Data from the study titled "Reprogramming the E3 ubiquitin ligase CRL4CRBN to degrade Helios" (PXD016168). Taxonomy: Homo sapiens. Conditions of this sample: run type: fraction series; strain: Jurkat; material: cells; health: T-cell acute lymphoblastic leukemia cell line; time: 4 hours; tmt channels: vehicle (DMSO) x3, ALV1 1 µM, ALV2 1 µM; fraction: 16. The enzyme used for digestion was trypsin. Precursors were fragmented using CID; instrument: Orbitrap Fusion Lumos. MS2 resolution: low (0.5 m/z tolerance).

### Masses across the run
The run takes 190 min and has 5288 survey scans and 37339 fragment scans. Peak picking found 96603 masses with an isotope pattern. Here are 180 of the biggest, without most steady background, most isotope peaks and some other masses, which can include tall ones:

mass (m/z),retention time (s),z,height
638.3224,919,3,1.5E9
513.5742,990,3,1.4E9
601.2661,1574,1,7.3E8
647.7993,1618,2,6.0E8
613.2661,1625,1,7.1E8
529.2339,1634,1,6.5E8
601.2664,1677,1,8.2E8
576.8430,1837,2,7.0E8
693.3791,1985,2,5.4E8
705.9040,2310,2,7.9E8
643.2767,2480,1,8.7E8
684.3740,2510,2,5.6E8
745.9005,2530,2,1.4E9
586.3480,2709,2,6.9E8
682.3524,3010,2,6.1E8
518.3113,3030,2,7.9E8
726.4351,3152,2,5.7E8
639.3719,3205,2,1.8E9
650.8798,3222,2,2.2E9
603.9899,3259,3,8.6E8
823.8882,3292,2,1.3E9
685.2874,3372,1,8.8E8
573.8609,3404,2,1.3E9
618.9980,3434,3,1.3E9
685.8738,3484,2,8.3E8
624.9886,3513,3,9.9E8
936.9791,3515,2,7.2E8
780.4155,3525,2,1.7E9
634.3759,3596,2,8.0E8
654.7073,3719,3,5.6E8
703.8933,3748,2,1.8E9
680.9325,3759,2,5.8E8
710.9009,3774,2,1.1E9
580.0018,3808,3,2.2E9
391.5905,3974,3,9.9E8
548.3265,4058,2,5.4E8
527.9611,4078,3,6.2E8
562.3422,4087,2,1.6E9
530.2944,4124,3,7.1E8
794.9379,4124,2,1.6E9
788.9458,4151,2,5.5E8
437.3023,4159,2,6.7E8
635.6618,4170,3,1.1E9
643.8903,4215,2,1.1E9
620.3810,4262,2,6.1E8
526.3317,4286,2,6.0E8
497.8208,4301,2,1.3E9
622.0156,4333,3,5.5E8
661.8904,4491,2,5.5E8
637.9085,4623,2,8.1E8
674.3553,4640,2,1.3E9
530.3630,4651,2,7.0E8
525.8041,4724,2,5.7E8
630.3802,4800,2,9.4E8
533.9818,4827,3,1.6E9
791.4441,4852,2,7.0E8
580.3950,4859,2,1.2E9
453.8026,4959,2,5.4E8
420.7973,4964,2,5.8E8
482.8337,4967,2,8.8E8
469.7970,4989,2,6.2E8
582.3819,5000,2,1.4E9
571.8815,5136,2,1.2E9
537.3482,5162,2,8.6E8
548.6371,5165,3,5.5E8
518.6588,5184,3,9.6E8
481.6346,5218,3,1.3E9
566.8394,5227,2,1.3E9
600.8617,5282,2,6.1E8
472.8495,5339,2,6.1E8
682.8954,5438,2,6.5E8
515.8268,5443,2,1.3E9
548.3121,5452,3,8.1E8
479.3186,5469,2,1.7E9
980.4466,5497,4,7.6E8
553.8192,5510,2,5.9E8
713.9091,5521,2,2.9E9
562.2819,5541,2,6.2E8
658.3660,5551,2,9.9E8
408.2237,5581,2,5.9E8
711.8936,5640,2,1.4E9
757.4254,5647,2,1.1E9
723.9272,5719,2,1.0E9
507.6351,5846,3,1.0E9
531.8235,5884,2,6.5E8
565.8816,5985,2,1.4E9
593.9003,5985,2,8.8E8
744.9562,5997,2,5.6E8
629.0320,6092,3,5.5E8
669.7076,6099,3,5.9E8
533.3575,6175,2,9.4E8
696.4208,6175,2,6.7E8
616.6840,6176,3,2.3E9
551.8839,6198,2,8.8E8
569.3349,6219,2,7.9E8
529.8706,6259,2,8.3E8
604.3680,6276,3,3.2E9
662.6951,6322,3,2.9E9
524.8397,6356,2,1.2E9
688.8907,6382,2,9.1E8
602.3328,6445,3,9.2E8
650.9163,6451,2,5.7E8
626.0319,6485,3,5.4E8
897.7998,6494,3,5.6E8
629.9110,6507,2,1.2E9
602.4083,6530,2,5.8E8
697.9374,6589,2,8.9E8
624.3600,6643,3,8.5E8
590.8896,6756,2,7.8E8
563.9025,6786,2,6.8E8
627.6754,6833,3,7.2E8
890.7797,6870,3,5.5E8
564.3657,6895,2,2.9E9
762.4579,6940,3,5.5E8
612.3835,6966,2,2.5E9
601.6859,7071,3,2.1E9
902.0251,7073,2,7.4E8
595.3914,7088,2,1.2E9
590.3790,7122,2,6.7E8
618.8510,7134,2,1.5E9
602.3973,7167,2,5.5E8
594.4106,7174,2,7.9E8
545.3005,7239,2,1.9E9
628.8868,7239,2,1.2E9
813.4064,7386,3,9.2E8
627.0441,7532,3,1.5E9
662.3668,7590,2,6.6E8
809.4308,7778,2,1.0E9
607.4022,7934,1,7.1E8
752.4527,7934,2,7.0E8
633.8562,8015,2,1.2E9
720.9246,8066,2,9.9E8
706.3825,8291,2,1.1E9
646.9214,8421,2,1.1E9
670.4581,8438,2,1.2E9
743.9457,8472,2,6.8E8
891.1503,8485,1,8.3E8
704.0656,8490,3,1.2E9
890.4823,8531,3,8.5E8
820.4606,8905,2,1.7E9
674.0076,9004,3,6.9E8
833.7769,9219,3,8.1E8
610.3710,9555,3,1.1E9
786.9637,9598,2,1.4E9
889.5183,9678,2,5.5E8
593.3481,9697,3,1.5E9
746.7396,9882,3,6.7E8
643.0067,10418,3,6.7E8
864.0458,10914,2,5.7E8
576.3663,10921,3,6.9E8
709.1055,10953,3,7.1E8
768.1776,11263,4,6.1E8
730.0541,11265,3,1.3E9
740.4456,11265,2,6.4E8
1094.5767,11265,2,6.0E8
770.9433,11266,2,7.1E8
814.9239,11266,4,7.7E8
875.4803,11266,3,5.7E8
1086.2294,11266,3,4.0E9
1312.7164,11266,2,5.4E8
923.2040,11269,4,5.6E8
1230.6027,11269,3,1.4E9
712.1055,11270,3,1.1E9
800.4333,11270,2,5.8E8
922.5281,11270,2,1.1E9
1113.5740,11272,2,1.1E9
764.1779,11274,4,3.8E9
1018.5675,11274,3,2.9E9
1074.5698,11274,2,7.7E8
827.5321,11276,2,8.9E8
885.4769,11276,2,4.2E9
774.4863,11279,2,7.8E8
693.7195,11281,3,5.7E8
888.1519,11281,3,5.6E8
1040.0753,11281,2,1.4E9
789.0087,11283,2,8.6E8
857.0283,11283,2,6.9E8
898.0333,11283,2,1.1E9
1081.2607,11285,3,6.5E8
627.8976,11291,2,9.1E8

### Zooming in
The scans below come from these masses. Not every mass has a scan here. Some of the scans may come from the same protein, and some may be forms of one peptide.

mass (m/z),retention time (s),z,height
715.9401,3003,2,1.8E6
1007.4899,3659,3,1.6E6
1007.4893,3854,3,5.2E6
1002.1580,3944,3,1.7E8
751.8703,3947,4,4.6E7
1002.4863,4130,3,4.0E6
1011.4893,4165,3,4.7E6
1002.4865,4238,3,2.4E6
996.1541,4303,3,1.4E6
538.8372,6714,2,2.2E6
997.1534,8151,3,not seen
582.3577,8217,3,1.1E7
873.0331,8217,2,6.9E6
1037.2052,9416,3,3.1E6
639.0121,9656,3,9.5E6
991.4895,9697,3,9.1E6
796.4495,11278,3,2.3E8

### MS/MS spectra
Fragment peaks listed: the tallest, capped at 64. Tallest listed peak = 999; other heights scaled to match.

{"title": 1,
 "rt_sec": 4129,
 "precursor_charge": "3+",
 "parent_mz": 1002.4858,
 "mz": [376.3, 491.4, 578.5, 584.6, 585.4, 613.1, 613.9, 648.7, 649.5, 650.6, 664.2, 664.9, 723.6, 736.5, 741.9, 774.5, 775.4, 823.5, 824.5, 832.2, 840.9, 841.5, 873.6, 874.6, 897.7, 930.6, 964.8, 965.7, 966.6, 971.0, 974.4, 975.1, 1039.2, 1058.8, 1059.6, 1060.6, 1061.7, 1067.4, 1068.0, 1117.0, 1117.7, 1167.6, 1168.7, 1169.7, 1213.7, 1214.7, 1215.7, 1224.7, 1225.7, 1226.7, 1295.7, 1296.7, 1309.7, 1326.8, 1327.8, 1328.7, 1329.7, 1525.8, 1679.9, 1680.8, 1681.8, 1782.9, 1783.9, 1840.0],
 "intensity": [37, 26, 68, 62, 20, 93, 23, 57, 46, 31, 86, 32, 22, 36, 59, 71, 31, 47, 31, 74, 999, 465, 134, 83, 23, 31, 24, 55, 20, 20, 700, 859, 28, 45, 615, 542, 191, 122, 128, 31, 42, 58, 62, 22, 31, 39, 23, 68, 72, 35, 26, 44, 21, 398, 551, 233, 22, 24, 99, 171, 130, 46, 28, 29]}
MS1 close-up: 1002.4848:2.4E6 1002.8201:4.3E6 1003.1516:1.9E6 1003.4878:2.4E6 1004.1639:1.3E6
Annotated peaks: y1 +K(tmt) 376.3 | y2 +D 491.4 | y3 +S 578.5 | y5 +SA 736.5 | y6 +S 823.5 | y9 +PSC(cam) 1167.6 | y9²⁺ 584.6 | y10 +G 1224.7 | y10²⁺ 613.1 | y11 +A 1295.7 | y15 1679.9 | y15²⁺ 840.9 | y18²⁺ +PGI 974.4 | y20²⁺ +GE 1067.4 | b6 774.5 | b7 +V 873.6 | b8 +G 930.6 | b9 +E 1059.6 | b11 +PG 1213.7 | b12 +I 1326.8 | b12²⁺ 664.2 | b24²⁺ 1214.7 | b6 iso1 775.4 | y6 iso1 824.5 | b7 iso1 874.6
Peptide: (tmt)-GTEAGQ(deam)VGEPGIPTGEAGPSC(cam)SSASDK(tmt)
Probability correct: 0.90
From: Protein phosphatase 1G (PPM1G, O15355)

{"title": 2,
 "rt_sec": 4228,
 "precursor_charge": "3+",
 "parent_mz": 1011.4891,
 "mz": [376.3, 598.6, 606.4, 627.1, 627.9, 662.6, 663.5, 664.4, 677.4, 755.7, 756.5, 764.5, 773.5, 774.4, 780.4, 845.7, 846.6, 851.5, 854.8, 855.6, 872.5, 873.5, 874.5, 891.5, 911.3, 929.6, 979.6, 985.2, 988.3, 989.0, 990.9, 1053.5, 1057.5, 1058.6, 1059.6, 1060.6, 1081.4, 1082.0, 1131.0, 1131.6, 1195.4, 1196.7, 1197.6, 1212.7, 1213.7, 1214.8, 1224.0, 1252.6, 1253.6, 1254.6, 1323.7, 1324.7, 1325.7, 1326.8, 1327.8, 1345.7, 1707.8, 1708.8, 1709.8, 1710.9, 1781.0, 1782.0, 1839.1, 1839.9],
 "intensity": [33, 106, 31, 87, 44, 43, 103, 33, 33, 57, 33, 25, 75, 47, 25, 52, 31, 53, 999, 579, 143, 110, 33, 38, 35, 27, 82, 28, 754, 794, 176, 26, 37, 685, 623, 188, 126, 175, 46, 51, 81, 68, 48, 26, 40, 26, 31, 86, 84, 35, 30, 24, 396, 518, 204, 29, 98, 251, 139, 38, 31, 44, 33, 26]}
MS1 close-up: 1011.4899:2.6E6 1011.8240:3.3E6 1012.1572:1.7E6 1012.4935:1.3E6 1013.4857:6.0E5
Compared with scan 1, this peptide measures about 27.01 Da heavier. The peaks in common include that scan's y1. Shifted by that mass, divided by the ion's charge: scan 1's y9²⁺ to 598.6, y10²⁺ to 627.1, y15²⁺ to 854.8, y18²⁺ to 988.3.
Annotated peaks: y1 +K(tmt) 376.3 | y3 +S(fo)D 606.4 | y4 +A 677.4 | y5 +S 764.5 | y6 +S 851.5 | y9²⁺ +PSC(cam) 598.6 | y10 +G 1252.6 | y10²⁺ 627.1 | y11 +A 1323.7 | y11²⁺ 662.6 | y15 1707.8 | y15²⁺ 854.8 | y18²⁺ +PGI 988.3 | b6 773.5 | b7 +V 872.5 | b8 +G 929.6 | b9 +E 1058.6 | b11 +PG 1212.7 | b12 +I 1325.7 | b12²⁺ 663.5 | b17 1781.0 | y20²⁺ or y8-NH3 1081.4 | b6 iso1 774.4 | y10 iso1 1253.6 | y11 iso1 1324.7
Peptide: (tmt)-GTEAGQVGEPGIPTGEAGPSC(cam)SSAS(fo)DK(tmt)
Probability correct: 0.85
From: Protein phosphatase 1G (PPM1G, O15355)

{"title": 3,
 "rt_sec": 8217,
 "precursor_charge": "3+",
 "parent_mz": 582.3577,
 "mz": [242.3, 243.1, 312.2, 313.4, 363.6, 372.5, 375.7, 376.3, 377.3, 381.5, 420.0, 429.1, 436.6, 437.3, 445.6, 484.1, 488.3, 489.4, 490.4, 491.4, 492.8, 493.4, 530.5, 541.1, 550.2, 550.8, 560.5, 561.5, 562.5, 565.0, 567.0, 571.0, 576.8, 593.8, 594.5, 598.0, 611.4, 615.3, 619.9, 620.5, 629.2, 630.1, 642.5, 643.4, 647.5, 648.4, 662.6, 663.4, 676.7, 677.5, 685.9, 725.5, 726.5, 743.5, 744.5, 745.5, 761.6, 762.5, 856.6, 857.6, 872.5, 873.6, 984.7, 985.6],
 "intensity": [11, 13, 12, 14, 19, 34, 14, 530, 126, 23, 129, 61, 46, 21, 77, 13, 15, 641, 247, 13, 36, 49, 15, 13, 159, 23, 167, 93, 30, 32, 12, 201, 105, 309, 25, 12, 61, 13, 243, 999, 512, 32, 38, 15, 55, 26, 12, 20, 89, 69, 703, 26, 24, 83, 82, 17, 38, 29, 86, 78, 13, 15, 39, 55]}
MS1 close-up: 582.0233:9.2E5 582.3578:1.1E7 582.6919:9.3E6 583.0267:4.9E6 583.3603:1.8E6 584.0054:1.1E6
Annotated peaks: y1 +K(tmt) 376.3 | y2 +I 489.4 | y3 +A 560.5 | y4 +S 647.5 | y5 +N 761.6 | y6²⁺ +Q 445.6 | b4 642.5 | b5 +T 743.5 | b6 +L 856.6 | b6²⁺ 429.1 | b7 +Q 984.7 | b8²⁺ +N 550.2 | b9²⁺ +S 593.8 | b10²⁺ +A 629.2 | y7-NH3 985.6 | b5-H2O 725.5 | b6-H2O²⁺ 420.0 | b10-H2O²⁺ 619.9 | b11-H2O²⁺ 676.7 | precursor-H2O³⁺ 576.8 | y1 iso1 377.3 | y2 iso1 490.4 | b4 iso1 643.4 | y4 iso1 648.4
Peptide: (tmt)-IADLTLQNSAIK(tmt)
Probability correct: 0.99
From: Spindle and centriole-associated protein 1 (SPICE1, Q8N0Z3)

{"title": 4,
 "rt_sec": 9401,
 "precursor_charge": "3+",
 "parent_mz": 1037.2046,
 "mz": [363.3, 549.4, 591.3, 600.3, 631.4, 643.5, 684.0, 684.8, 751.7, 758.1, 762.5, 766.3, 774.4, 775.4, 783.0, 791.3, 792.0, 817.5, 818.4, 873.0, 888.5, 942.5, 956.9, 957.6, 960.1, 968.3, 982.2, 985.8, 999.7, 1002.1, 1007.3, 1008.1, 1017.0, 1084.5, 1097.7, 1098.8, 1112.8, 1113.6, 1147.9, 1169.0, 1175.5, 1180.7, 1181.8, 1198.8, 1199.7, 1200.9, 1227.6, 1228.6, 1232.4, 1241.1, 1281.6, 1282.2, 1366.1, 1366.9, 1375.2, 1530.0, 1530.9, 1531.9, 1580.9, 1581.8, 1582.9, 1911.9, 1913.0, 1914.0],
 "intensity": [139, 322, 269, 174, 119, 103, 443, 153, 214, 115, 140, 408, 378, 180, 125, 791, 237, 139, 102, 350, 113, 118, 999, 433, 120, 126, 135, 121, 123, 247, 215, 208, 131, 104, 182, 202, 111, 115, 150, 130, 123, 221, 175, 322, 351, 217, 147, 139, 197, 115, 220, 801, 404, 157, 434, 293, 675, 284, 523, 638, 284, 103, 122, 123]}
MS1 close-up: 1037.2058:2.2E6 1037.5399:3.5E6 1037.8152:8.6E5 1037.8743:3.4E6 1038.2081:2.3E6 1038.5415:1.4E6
Annotated peaks: y3 +STR 363.3 | y5 +SV 549.4 | y7 +NV 762.5 | y10 +STY 1113.6 | y11 +N 1227.6 | y14 +PQQ 1580.9 | y14²⁺ 791.3 | y17 +PAY 1911.9 | y17²⁺ 956.9 | y18²⁺ +T 1007.3 | y21²⁺ +PII 1169.0 | b3 +(tmt)-YHL 643.5 | b4 +M 774.4 | b7 +PII 1097.7 | b8 +T 1198.8 | b10 +PA 1366.9 | b10²⁺ 684.0 | b11 +Y 1530.0 | b14²⁺ +PQQ 942.5 | y6-NH3 631.4 | b8-H2O 1180.7 | b20²⁺ or y23-H2O²⁺ 1281.6 | b4 iso1 775.4 | b8-H2O iso1 1181.8 | y11 iso1 1228.6 | y14 iso1 1581.8 | y17 iso1 1913.0
Peptide: (tmt)-YHLMPIITPAYPQQNSTYNVSVSTR
Probability correct: 0.90
From: Poly(A) polymerase alpha (PAPOLA, P51003)

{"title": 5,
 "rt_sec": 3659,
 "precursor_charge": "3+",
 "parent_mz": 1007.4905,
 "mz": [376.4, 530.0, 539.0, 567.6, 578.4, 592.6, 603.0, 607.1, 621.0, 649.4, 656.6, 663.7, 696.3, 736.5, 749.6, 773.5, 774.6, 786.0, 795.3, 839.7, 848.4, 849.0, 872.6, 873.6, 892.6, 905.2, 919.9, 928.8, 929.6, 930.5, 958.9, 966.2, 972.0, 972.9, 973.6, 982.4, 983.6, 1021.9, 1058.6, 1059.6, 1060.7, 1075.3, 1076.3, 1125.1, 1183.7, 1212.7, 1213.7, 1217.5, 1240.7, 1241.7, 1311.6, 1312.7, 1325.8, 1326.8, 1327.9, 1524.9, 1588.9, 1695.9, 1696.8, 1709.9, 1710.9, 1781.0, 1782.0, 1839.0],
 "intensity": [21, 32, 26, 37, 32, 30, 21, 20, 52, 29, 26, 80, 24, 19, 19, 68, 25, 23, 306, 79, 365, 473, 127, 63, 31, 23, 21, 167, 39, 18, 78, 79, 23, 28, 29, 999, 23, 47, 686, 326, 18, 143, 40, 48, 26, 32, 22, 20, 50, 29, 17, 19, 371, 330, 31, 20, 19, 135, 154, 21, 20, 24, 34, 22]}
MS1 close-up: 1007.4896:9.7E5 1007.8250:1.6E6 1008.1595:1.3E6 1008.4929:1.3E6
Compared with scan 2, this peptide measures about 12.00 Da lighter. Recurring here: that scan's b7, b8, b9, b11, b12, b12²⁺, b17 and y1. Shifted by that mass, divided by the ion's charge: that scan's y9²⁺ to 592.6, y10 to 1240.7, y10²⁺ to 621.0, y11 to 1311.6, y11²⁺ to 656.6.
Annotated peaks: y1 +K(tmt) 376.4 | y3 +SD 578.4 | y4 +A 649.4 | y5 +S 736.5 | y9 1183.7 | y9²⁺ 592.6 | y10 +G 1240.7 | y10²⁺ 621.0 | y11 +A 1311.6 | y11²⁺ 656.6 | y15 1695.9 | y15²⁺ 848.4 | y16²⁺ +I 905.2 | y18²⁺ +PG 982.4 | y20²⁺ +GE 1075.3 | b6 773.5 | b7 +V 872.6 | b8 +G 929.6 | b9 +E 1058.6 | b11 +PG 1212.7 | b12 +I 1325.8 | b12²⁺ 663.7 | b16 1709.9 | b17 +A 1781.0 | y15-H2O²⁺ 839.7 | b6 iso1 774.6 | b7 iso1 873.6 | b8 iso1 930.5 | b9 iso1 1059.6 | b11 iso1 1213.7 | y10 iso1 1241.7 | b12 iso1 1326.8 | y15 iso1 1696.8 | b16 iso1 1710.9
Peptide: (tmt)-GTEAGQVGEPGIPTGEAGP(ox)SC(cam)SSASDK(tmt)
Probability correct: 0.70
From: Protein phosphatase 1G (PPM1G, O15355), if the peptide is right

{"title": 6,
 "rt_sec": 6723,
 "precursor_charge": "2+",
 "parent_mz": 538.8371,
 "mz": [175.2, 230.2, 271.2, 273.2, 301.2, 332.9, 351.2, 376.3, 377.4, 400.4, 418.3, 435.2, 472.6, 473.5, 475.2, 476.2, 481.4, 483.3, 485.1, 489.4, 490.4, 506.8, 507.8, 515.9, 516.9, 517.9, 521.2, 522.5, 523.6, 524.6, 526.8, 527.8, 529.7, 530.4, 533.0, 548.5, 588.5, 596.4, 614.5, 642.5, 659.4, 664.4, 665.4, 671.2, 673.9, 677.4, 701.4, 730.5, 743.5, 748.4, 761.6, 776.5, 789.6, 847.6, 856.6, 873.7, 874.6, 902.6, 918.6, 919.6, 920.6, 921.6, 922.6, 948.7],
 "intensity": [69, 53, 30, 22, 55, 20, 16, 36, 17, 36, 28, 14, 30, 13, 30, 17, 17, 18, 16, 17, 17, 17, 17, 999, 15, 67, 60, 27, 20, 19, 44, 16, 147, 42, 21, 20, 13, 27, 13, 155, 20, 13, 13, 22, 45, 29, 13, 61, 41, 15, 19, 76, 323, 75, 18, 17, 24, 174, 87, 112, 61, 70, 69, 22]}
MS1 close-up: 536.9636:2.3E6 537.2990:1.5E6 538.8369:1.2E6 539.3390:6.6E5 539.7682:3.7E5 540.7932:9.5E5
Annotated peaks: y1 +R 175.2 | y4 +LFI 548.5 | y5 +E 677.4 | y6 +V 776.5 | b1 +(tmt)-A 301.2 | b2 +V 400.4 | b4 +EL 642.5 | b5 +F 789.6 | b6 +I 902.6 | y2-NH3 271.2 | y3-NH3 418.3 | y5-H2O 659.4 | a1 273.2 | a6 874.6 | precursor-H2O²⁺ 529.7
Peptide: (tmt)-AVELFIR
Probability correct: 0.98
From: Conserved oligomeric Golgi complex subunit 5 (COG5, Q9UP83) (or a close relative)

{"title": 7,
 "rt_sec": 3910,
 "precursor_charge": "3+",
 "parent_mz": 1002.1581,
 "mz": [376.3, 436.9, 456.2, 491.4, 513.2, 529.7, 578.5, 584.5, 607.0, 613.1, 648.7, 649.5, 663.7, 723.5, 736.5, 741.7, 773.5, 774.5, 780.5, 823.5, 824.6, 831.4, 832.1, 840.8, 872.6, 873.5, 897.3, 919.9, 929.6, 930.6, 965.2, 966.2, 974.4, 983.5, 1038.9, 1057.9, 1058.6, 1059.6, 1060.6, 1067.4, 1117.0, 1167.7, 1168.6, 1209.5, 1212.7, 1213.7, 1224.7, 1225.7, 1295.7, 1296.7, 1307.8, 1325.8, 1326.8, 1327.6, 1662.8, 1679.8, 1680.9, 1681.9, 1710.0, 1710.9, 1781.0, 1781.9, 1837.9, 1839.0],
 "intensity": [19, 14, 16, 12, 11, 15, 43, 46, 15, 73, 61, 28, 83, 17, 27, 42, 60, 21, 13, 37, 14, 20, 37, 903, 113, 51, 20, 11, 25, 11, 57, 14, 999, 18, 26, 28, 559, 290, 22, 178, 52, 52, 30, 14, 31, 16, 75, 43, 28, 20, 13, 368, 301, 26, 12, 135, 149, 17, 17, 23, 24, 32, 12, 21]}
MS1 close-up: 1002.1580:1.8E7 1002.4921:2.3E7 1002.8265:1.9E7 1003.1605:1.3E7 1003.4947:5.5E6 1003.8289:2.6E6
Against scan 1, the neutral mass is about 0.98 Da lighter. Recurring here: scan 1's y9²⁺, y10, y10²⁺, y11, y15, y15²⁺, y18²⁺ and y20²⁺.
Annotated peaks: y1 +K(tmt) 376.3 | y2 +D 491.4 | y3 +S 578.5 | y5 +SA 736.5 | y6 +S 823.5 | y7 +C(cam) 983.5 | y9 +PS 1167.7 | y9²⁺ 584.5 | y10 +G 1224.7 | y10²⁺ 613.1 | y11 +A 1295.7 | y11²⁺ 648.7 | y13²⁺ +GE 741.7 | y15 +PT 1679.8 | y15²⁺ 840.8 | y18²⁺ +PGI 974.4 | y20²⁺ +GE 1067.4 | b6 773.5 | b7 +V 872.6 | b8 +G 929.6 | b9 +E 1058.6 | b11 +PG 1212.7 | b12 +I 1325.8 | b12²⁺ 663.7 | b16 1710.0 | b17 +A 1781.0 | y18-H2O²⁺ 965.2 | b6 iso1 774.5 | y6 iso1 824.6 | b7 iso1 873.5 | b8 iso1 930.6 | b9 iso1 1059.6 | y9 iso1 1168.6 | b11 iso1 1213.7 | y10 iso1 1225.7 | y11 iso1 1296.7 | b12 iso1 1326.8 | y15 iso1 1680.9 | b17 iso1 1781.9
Peptide: (tmt)-GTEAGQVGEPGIPTGEAGPSC(cam)SSASDK(tmt)
Probability correct: 0.99
From: Protein phosphatase 1G (PPM1G, O15355)

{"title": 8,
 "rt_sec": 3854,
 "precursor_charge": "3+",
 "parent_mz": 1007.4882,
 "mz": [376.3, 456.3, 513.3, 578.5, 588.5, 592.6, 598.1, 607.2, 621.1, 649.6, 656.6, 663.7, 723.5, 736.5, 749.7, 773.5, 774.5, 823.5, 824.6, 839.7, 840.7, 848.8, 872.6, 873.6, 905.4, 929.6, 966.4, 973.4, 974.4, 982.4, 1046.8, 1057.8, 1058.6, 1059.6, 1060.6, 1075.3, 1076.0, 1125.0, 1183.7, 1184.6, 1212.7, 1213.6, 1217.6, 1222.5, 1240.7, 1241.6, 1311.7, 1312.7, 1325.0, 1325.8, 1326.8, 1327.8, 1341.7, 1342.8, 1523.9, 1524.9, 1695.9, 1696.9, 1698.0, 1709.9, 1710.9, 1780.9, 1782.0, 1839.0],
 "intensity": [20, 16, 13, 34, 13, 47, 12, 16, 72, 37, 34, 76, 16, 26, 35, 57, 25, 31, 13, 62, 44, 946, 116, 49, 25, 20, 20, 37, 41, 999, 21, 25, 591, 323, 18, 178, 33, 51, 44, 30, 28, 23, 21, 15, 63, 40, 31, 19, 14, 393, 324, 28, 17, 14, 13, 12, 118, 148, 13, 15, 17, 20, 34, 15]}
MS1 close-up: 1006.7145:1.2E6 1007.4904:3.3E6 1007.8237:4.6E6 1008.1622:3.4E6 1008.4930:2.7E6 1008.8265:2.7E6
Compared with scan 7, this peptide measures about 15.99 Da heavier. Recurring here: that scan's b9, b11, b12, b16, b17, y3, y5 and y6. Moved by the same mass, divided by the ion's charge: that scan's y9 to 1183.7, y9²⁺ to 592.6, y10 to 1240.7, y10²⁺ to 621.1, y11 to 1311.7.
Annotated peaks: y3 +SDK(tmt) 578.5 | y4 +A 649.6 | y5 +S 736.5 | y6 +S 823.5 | y9 +P(ox)SC(cam) 1183.7 | y9²⁺ 592.6 | y10 +G 1240.7 | y10²⁺ 621.1 | y11 +A 1311.7 | y11²⁺ 656.6 | y13²⁺ +GE 749.7 | y15 +PT 1695.9 | y15²⁺ 848.8 | y18²⁺ +PGI 982.4 | y19²⁺ +E 1046.8 | y20²⁺ +G 1075.3 | b4 588.5 | b6 +GQ 773.5 | b7 +V 872.6 | b8 +G 929.6 | b9 +E 1058.6 | b11 +PG 1212.7 | b12 +I 1325.8 | b14 +PT 1523.9 | b16 +GE 1709.9 | b17 +A 1780.9 | b6 iso1 774.5 | y6 iso1 824.6 | b7 iso1 873.6 | b9 iso1 1059.6 | y9 iso1 1184.6 | b11 iso1 1213.6 | y10 iso1 1241.6 | y11 iso1 1312.7 | b12 iso1 1326.8 | b14 iso1 1524.9 | y15 iso1 1696.9 | b16 iso1 1710.9
Peptide: (tmt)-GTEAGQVGEPGIPTGEAGP(ox)SC(cam)SSASDK(tmt)
Probability correct: 0.70
From: Protein phosphatase 1G (PPM1G, O15355), if the peptide is right

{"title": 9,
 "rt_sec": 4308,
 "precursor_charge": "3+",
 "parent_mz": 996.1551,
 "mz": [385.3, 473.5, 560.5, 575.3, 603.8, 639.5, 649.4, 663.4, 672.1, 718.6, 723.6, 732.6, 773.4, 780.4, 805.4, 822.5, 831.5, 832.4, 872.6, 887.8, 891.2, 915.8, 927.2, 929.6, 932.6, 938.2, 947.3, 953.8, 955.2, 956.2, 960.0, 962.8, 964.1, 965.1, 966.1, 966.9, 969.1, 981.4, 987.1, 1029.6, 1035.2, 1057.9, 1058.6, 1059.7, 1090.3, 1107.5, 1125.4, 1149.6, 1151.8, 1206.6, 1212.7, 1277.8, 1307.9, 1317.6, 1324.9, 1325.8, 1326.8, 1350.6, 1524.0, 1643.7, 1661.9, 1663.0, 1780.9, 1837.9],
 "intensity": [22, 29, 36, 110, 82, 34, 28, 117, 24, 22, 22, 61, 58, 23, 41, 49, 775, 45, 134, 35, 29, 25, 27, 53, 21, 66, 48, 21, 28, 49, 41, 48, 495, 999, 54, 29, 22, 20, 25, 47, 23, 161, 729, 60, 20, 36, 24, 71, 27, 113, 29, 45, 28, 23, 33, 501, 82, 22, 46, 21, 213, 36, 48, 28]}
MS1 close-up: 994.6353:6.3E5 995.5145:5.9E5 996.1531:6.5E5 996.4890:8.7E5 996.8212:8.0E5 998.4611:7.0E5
Annotated peaks: y3 +SD(-h2o)K(tmt) 560.5 | y5 +SA 718.6 | y6 +S 805.4 | y9 +PSC(cam) 1149.6 | y9²⁺ 575.3 | y10 +G 1206.6 | y10²⁺ 603.8 | y11 +A 1277.8 | y11²⁺ 639.5 | y13²⁺ +GE 732.6 | y15 +PT 1661.9 | y15²⁺ 831.5 | y18²⁺ +PGI 965.1 | y19²⁺ +E 1029.6 | y20²⁺ +G 1057.9 | y21²⁺ +V 1107.5 | y26²⁺ 1350.6 | b6 773.4 | b7 +V 872.6 | b8 +G 929.6 | b9 +E 1058.6 | b11 +PG 1212.7 | b12 +I 1325.8 | b12²⁺ 663.4 | b14 +PT 1524.0 | b17 +GEA 1780.9 | b17²⁺ 891.2 | b18 +G 1837.9 | y15-H2O²⁺ 822.5 | b9 iso1 1059.7 | b12 iso1 1326.8 | y15 iso1 1663.0
Peptide: (tmt)-GTEAGQVGEPGIPTGEAGPSC(cam)SSASD(-h2o)K(tmt)
Probability correct: 0.25
Could also be: (tmt)-GTEAGQVGEPGIPTGEAGPSC(cam)SS(-h2o)ASDK(tmt) (0.25); (tmt)-GTEAGQVGEPGIPTGEAGPS(-h2o)C(cam)SSASDK(tmt) (0.20); (tmt)-GTEAGQVGEPGIPTGEAGPSC(cam)S(-h2o)SASDK(tmt) (0.10)
Too few site-determining ions to place the modification firmly.
From: Protein phosphatase 1G (PPM1G, O15355), if the peptide is right

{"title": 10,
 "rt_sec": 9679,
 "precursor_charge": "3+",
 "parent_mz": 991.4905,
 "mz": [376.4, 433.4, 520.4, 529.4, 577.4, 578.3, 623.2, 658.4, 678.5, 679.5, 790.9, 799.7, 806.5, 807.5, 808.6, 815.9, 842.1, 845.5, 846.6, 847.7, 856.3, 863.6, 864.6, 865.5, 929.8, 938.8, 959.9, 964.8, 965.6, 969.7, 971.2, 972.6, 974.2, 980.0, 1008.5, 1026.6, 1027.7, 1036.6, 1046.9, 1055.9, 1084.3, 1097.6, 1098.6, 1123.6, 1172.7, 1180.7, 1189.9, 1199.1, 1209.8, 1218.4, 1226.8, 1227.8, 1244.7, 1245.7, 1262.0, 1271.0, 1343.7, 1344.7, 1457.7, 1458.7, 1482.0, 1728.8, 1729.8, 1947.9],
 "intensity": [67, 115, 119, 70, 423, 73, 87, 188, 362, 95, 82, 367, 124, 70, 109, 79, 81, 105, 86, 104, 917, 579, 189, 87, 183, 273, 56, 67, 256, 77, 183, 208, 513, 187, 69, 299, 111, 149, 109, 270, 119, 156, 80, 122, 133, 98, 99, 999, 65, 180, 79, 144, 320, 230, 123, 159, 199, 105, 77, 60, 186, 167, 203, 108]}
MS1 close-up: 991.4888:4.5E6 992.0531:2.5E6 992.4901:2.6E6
Annotated peaks: y1 +K(tmt) 376.4 | y2 +G 433.4 | y3 +S 520.4 | y4 +G 577.4 | y5 +T 678.5 | y6 +Q 806.5 | y7 +G 863.6 | y8 +Y 1026.6 | y9 +A 1097.6 | y10 +F 1244.7 | y10²⁺ 623.2 | b3 +(tmt)-SIV 529.4 | b4 +E 658.4 | b7 +SC(cam)M 1036.6 | b8 +S 1123.6 | b9 +G 1180.7 | b10 +Y 1343.7 | b11 +N 1457.7 | b13²⁺ +GT 808.6 | b14 +I 1728.8 | b15²⁺ +F 938.8 | b16²⁺ +A 974.2 | b17²⁺ +Y 1055.9 | b18²⁺ +G 1084.3 | b22²⁺ 1271.0 | y7-H2O 845.5 | y10-H2O 1226.8 | b14-H2O²⁺ 856.3 | b20-H2O²⁺ 1189.9 | b21-H2O²⁺ 1218.4 | y4 iso1 578.3 | y5 iso1 679.5 | y6 iso1 807.5 | y7 iso1 864.6 | y8 iso1 1027.7 | y9 iso1 1098.6 | y10 iso1 1245.7 | b10 iso1 1344.7 | b14 iso1 1729.8
Peptide: (tmt)-SIVESC(cam)MSGYNGTIFAYGQTGSGK(tmt)
Probability correct: 0.99
From: Kinesin-like protein KIF15 (KIF15, Q9NS87)

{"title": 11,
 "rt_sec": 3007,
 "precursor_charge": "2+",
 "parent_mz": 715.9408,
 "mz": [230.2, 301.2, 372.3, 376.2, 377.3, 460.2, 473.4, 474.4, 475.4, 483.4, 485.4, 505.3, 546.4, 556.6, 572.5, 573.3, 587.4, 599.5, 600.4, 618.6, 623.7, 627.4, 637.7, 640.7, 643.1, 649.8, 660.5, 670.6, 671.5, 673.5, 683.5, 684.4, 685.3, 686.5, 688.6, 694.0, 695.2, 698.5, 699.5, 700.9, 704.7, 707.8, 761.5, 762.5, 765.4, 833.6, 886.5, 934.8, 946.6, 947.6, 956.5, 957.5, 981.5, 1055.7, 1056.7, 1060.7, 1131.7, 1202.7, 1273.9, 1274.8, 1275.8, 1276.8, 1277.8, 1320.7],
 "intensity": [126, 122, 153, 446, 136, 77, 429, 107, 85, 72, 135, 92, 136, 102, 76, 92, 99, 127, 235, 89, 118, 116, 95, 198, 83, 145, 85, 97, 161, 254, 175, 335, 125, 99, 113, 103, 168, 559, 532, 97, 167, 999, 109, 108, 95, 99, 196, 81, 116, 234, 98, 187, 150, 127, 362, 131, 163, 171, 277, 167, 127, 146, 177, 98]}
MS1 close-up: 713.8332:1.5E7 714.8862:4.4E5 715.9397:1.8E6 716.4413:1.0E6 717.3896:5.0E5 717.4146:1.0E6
Annotated peaks: y1 +K(tmt) 376.2 | y3 +AV 546.4 | y4 +N 660.5 | y5 +T 761.5 | y7 +NA 946.6 | b1 +(tmt)-A 301.2 | b2 +A 372.3 | b3 +L 485.4 | b4 +N 599.5 | b5 +A 670.6 | b8 +TNA 956.5 | b9 +V 1055.7 | precursor-NH3²⁺ 707.8 | y1 iso1 377.3
Peptide: (tmt)-AALNATNAVK(tmt)
Probability correct: 0.99
From: Spindle and centriole-associated protein 1 (SPICE1, Q8N0Z3)

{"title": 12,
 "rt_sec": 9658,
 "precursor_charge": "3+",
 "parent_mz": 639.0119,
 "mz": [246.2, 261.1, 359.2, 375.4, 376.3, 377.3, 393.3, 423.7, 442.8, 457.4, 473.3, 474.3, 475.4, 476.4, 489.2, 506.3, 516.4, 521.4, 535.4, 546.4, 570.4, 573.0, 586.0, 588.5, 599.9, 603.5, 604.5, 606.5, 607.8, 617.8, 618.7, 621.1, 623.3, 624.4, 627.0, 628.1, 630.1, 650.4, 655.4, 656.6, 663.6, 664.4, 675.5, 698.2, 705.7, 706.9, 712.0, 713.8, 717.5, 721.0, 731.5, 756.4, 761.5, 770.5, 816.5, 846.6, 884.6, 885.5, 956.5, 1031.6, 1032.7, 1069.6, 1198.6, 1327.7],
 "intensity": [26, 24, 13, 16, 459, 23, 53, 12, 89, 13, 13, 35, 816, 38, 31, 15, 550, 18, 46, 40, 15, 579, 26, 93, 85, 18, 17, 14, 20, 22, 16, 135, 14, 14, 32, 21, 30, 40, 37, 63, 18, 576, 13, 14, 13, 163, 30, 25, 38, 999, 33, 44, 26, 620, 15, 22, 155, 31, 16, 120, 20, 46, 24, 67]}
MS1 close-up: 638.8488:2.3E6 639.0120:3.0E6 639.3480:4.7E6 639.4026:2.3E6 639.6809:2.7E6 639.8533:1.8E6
Annotated peaks: y1 +K(tmt) 376.3 | y2 +V 475.4 | y3 +I 588.5 | y4 +E 717.5 | y5 +E 846.6 | b8 956.5 | b9 +I 1069.6 | b10 +E 1198.6 | b10²⁺ 599.9 | b11 +E 1327.7 | b11²⁺ 664.4 | b12²⁺ +I 721.0 | b13²⁺ +V 770.5 | b11-H2O²⁺ 655.4 | b12-H2O²⁺ 712.0 | b13-H2O²⁺ 761.5 | y1 iso1 377.3 | y2 iso1 476.4
Peptide: DPVSHIC(cam)FIEEIVK(tmt)
Probability correct: 0.90
From: Conserved oligomeric Golgi complex subunit 5 (COG5, Q9UP83)

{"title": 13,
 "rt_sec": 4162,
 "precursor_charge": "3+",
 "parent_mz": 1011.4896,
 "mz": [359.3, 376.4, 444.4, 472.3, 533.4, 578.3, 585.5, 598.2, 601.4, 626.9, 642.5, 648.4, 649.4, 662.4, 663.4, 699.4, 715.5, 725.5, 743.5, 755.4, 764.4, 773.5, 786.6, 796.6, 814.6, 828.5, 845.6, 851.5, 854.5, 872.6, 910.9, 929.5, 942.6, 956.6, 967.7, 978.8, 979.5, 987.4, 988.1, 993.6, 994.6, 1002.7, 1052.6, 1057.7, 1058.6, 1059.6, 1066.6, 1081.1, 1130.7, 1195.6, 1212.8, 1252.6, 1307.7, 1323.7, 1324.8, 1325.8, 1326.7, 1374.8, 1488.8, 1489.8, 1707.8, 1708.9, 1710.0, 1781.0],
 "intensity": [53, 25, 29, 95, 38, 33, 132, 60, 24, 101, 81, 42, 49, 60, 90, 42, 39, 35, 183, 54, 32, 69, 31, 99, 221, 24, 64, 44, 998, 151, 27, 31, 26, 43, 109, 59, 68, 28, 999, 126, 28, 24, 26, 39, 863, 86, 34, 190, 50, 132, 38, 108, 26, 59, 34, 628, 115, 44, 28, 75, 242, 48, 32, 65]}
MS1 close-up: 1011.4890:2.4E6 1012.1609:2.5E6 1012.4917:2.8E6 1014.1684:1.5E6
Same precursor as scan 2. A modification may sit on another residue here, which would move the fragments between the two sites. Shared peaks include that scan's y5, y6, y10, y10²⁺, y11²⁺, y15, y15²⁺ and y18²⁺.
Annotated peaks: y1 +K(tmt) 376.4 | y4 +ASD 649.4 | y5 +S(fo) 764.4 | y6 +S 851.5 | y9 +PSC(cam) 1195.6 | y10 +G 1252.6 | y10²⁺ 626.9 | y11²⁺ +A 662.4 | y15 1707.8 | y15²⁺ 854.5 | y18²⁺ +PGI 988.1 | y19²⁺ +E 1052.6 | y20²⁺ +G 1081.1 | y21²⁺ +V 1130.7 | b6 773.5 | b7 +V 872.6 | b8 +G 929.5 | b9 +E 1058.6 | b11 +PG 1212.8 | b12 +I 1325.8 | b12²⁺ 663.4 | b17 1781.0 | y1-NH3 359.3 | y7-H2O 993.6 | y15-H2O²⁺ 845.6 | b12-H2O 1307.7 | b20-H2O²⁺ 1002.7 | b9 iso1 1059.6 | b12 iso1 1326.7 | y15 iso1 1708.9
Peptide: (tmt)-GTEAGQVGEPGIPTGEAGPSC(cam)SS(fo)ASDK(tmt)
Probability correct: 0.75
Could also be: (tmt)-GTEAGQVGEPGIPTGEAGPSC(cam)S(fo)SASDK(tmt) (0.10)
Too few site-determining ions to place the modification firmly.
From: Protein phosphatase 1G (PPM1G, O15355)

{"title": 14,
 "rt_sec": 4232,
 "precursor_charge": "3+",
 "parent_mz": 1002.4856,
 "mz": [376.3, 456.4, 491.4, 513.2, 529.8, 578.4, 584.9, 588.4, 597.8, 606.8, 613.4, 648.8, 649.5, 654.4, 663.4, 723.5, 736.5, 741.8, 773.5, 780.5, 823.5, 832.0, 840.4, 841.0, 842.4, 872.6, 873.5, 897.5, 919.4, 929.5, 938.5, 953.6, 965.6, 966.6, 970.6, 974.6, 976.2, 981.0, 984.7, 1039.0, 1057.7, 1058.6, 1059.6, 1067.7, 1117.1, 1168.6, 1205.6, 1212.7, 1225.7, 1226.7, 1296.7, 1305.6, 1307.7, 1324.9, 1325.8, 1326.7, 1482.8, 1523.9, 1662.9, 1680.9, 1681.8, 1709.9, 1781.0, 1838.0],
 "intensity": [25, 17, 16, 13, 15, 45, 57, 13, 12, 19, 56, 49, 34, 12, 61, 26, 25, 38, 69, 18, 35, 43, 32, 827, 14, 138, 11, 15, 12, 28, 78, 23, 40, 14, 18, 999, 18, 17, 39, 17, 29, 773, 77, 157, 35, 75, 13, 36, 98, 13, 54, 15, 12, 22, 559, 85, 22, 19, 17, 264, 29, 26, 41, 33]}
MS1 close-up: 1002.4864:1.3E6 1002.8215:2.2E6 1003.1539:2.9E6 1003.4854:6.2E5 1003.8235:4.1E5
Annotated peaks: none made
Peptide: no confident match

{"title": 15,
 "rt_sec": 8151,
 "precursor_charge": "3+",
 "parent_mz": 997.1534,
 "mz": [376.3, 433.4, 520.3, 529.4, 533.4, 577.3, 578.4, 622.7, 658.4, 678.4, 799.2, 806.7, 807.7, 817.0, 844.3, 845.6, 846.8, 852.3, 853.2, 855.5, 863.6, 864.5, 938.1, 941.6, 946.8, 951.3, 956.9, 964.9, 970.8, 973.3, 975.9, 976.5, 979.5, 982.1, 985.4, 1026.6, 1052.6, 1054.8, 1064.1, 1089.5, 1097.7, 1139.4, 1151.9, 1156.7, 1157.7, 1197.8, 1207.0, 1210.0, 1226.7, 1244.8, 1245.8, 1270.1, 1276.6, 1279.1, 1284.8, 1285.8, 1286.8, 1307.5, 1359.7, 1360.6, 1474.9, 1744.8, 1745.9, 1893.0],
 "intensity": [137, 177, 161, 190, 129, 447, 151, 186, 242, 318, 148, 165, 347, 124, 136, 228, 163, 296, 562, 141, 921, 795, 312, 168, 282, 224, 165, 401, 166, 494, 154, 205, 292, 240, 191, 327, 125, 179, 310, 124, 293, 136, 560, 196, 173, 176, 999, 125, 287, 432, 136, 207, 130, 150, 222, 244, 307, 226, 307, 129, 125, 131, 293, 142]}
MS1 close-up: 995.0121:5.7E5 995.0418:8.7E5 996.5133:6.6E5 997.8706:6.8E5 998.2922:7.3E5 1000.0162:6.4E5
Relative to scan 10, the neutral mass is about 16.99 Da heavier. Recurring here: that scan's y1, y2, y4, y5, y7, y8, y9 and y10. Shifted by that mass, divided by the ion's charge: that scan's b13²⁺ to 817.0, b14 to 1745.9, b17²⁺ to 1064.1, b22²⁺ to 1279.1.
Annotated peaks: y1 +K(tmt) 376.3 | y2 +G 433.4 | y4 +GS 577.3 | y5 +T 678.4 | y7 +GQ 863.6 | y8 +Y 1026.6 | y9 +A 1097.7 | y10 +F 1244.8 | b3 +(tmt)-SIV 529.4 | b4 +E 658.4 | b7 +SC(cam)M(ox) 1052.6 | b10 +SGY 1359.7 | b13²⁺ +N(deam)GT 817.0 | b14 +I 1745.9 | b15 +F 1893.0 | b17²⁺ +AY 1064.1 | b19²⁺ +GQ 1156.7 | b20²⁺ +T 1207.0 | b22²⁺ +GS 1279.1 | b23²⁺ +G 1307.5 | y7-H2O 845.6 | b15-H2O²⁺ 938.1 | b22-H2O²⁺ 1270.1 | y10-H2O or b21-H2O²⁺ 1226.7 | y4 iso1 578.4 | y10 iso1 1245.8 | b10 iso1 1360.6
Peptide: (tmt)-SIVESC(cam)M(ox)SGYN(deam)GTIFAYGQTGSGK(tmt)
Probability correct: 0.85
From: Kinesin-like protein KIF15 (KIF15, Q9NS87)

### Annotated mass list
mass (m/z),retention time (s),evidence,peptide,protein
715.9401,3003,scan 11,(tmt)-AALNATNAVK(tmt),SPICE1
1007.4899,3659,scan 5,(tmt)-GTEAGQVGEPGIPTGEAGP(ox)SC(cam)SSASDK(tmt) (uncertain),"PPM1G, if the peptide is right"
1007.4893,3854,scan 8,(tmt)-GTEAGQVGEPGIPTGEAGP(ox)SC(cam)SSASDK(tmt) (uncertain),"PPM1G, if the peptide is right"
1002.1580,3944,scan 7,(tmt)-GTEAGQVGEPGIPTGEAGPSC(cam)SSASDK(tmt),PPM1G
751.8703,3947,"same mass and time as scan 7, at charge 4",(tmt)-GTEAGQVGEPGIPTGEAGPSC(cam)SSASDK(tmt),PPM1G
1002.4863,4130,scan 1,(tmt)-GTEAGQ(deam)VGEPGIPTGEAGPSC(cam)SSASDK(tmt),PPM1G
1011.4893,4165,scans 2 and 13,(tmt)-GTEAGQVGEPGIPTGEAGPSC(cam)SSAS(fo)DK(tmt),PPM1G
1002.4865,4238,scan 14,unassigned,-
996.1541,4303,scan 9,(tmt)-GTEAGQVGEPGIPTGEAGPSC(cam)SSASD(-h2o)K(tmt) (only a guess),"PPM1G, if the peptide is right"
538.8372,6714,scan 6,(tmt)-AVELFIR,COG5 (or a close relative)
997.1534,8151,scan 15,(tmt)-SIVESC(cam)M(ox)SGYN(deam)GTIFAYGQTGSGK(tmt),KIF15
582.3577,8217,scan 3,(tmt)-IADLTLQNSAIK(tmt),SPICE1
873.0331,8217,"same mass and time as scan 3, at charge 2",(tmt)-IADLTLQNSAIK(tmt),SPICE1
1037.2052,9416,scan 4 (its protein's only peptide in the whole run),(tmt)-YHLMPIITPAYPQQNSTYNVSVSTR,PAPOLA (rests on one peptide)
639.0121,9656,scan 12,DPVSHIC(cam)FIEEIVK(tmt),COG5
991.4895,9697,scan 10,(tmt)-SIVESC(cam)MSGYNGTIFAYGQTGSGK(tmt),KIF15
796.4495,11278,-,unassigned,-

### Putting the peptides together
- Scans 3 and 11: 2 peptides of Spindle and centriole-associated protein 1 (SPICE1, Q8N0Z3). These scans cover residues 251-260 and 672-683 of its 855 residues.
- Scans 6 and 12: 2 peptides of Conserved oligomeric Golgi complex subunit 5 (COG5, Q9UP83). These scans cover residues 360-373 and 700-706 of its 860 residues. 1 of the peptides could also come from a close relative.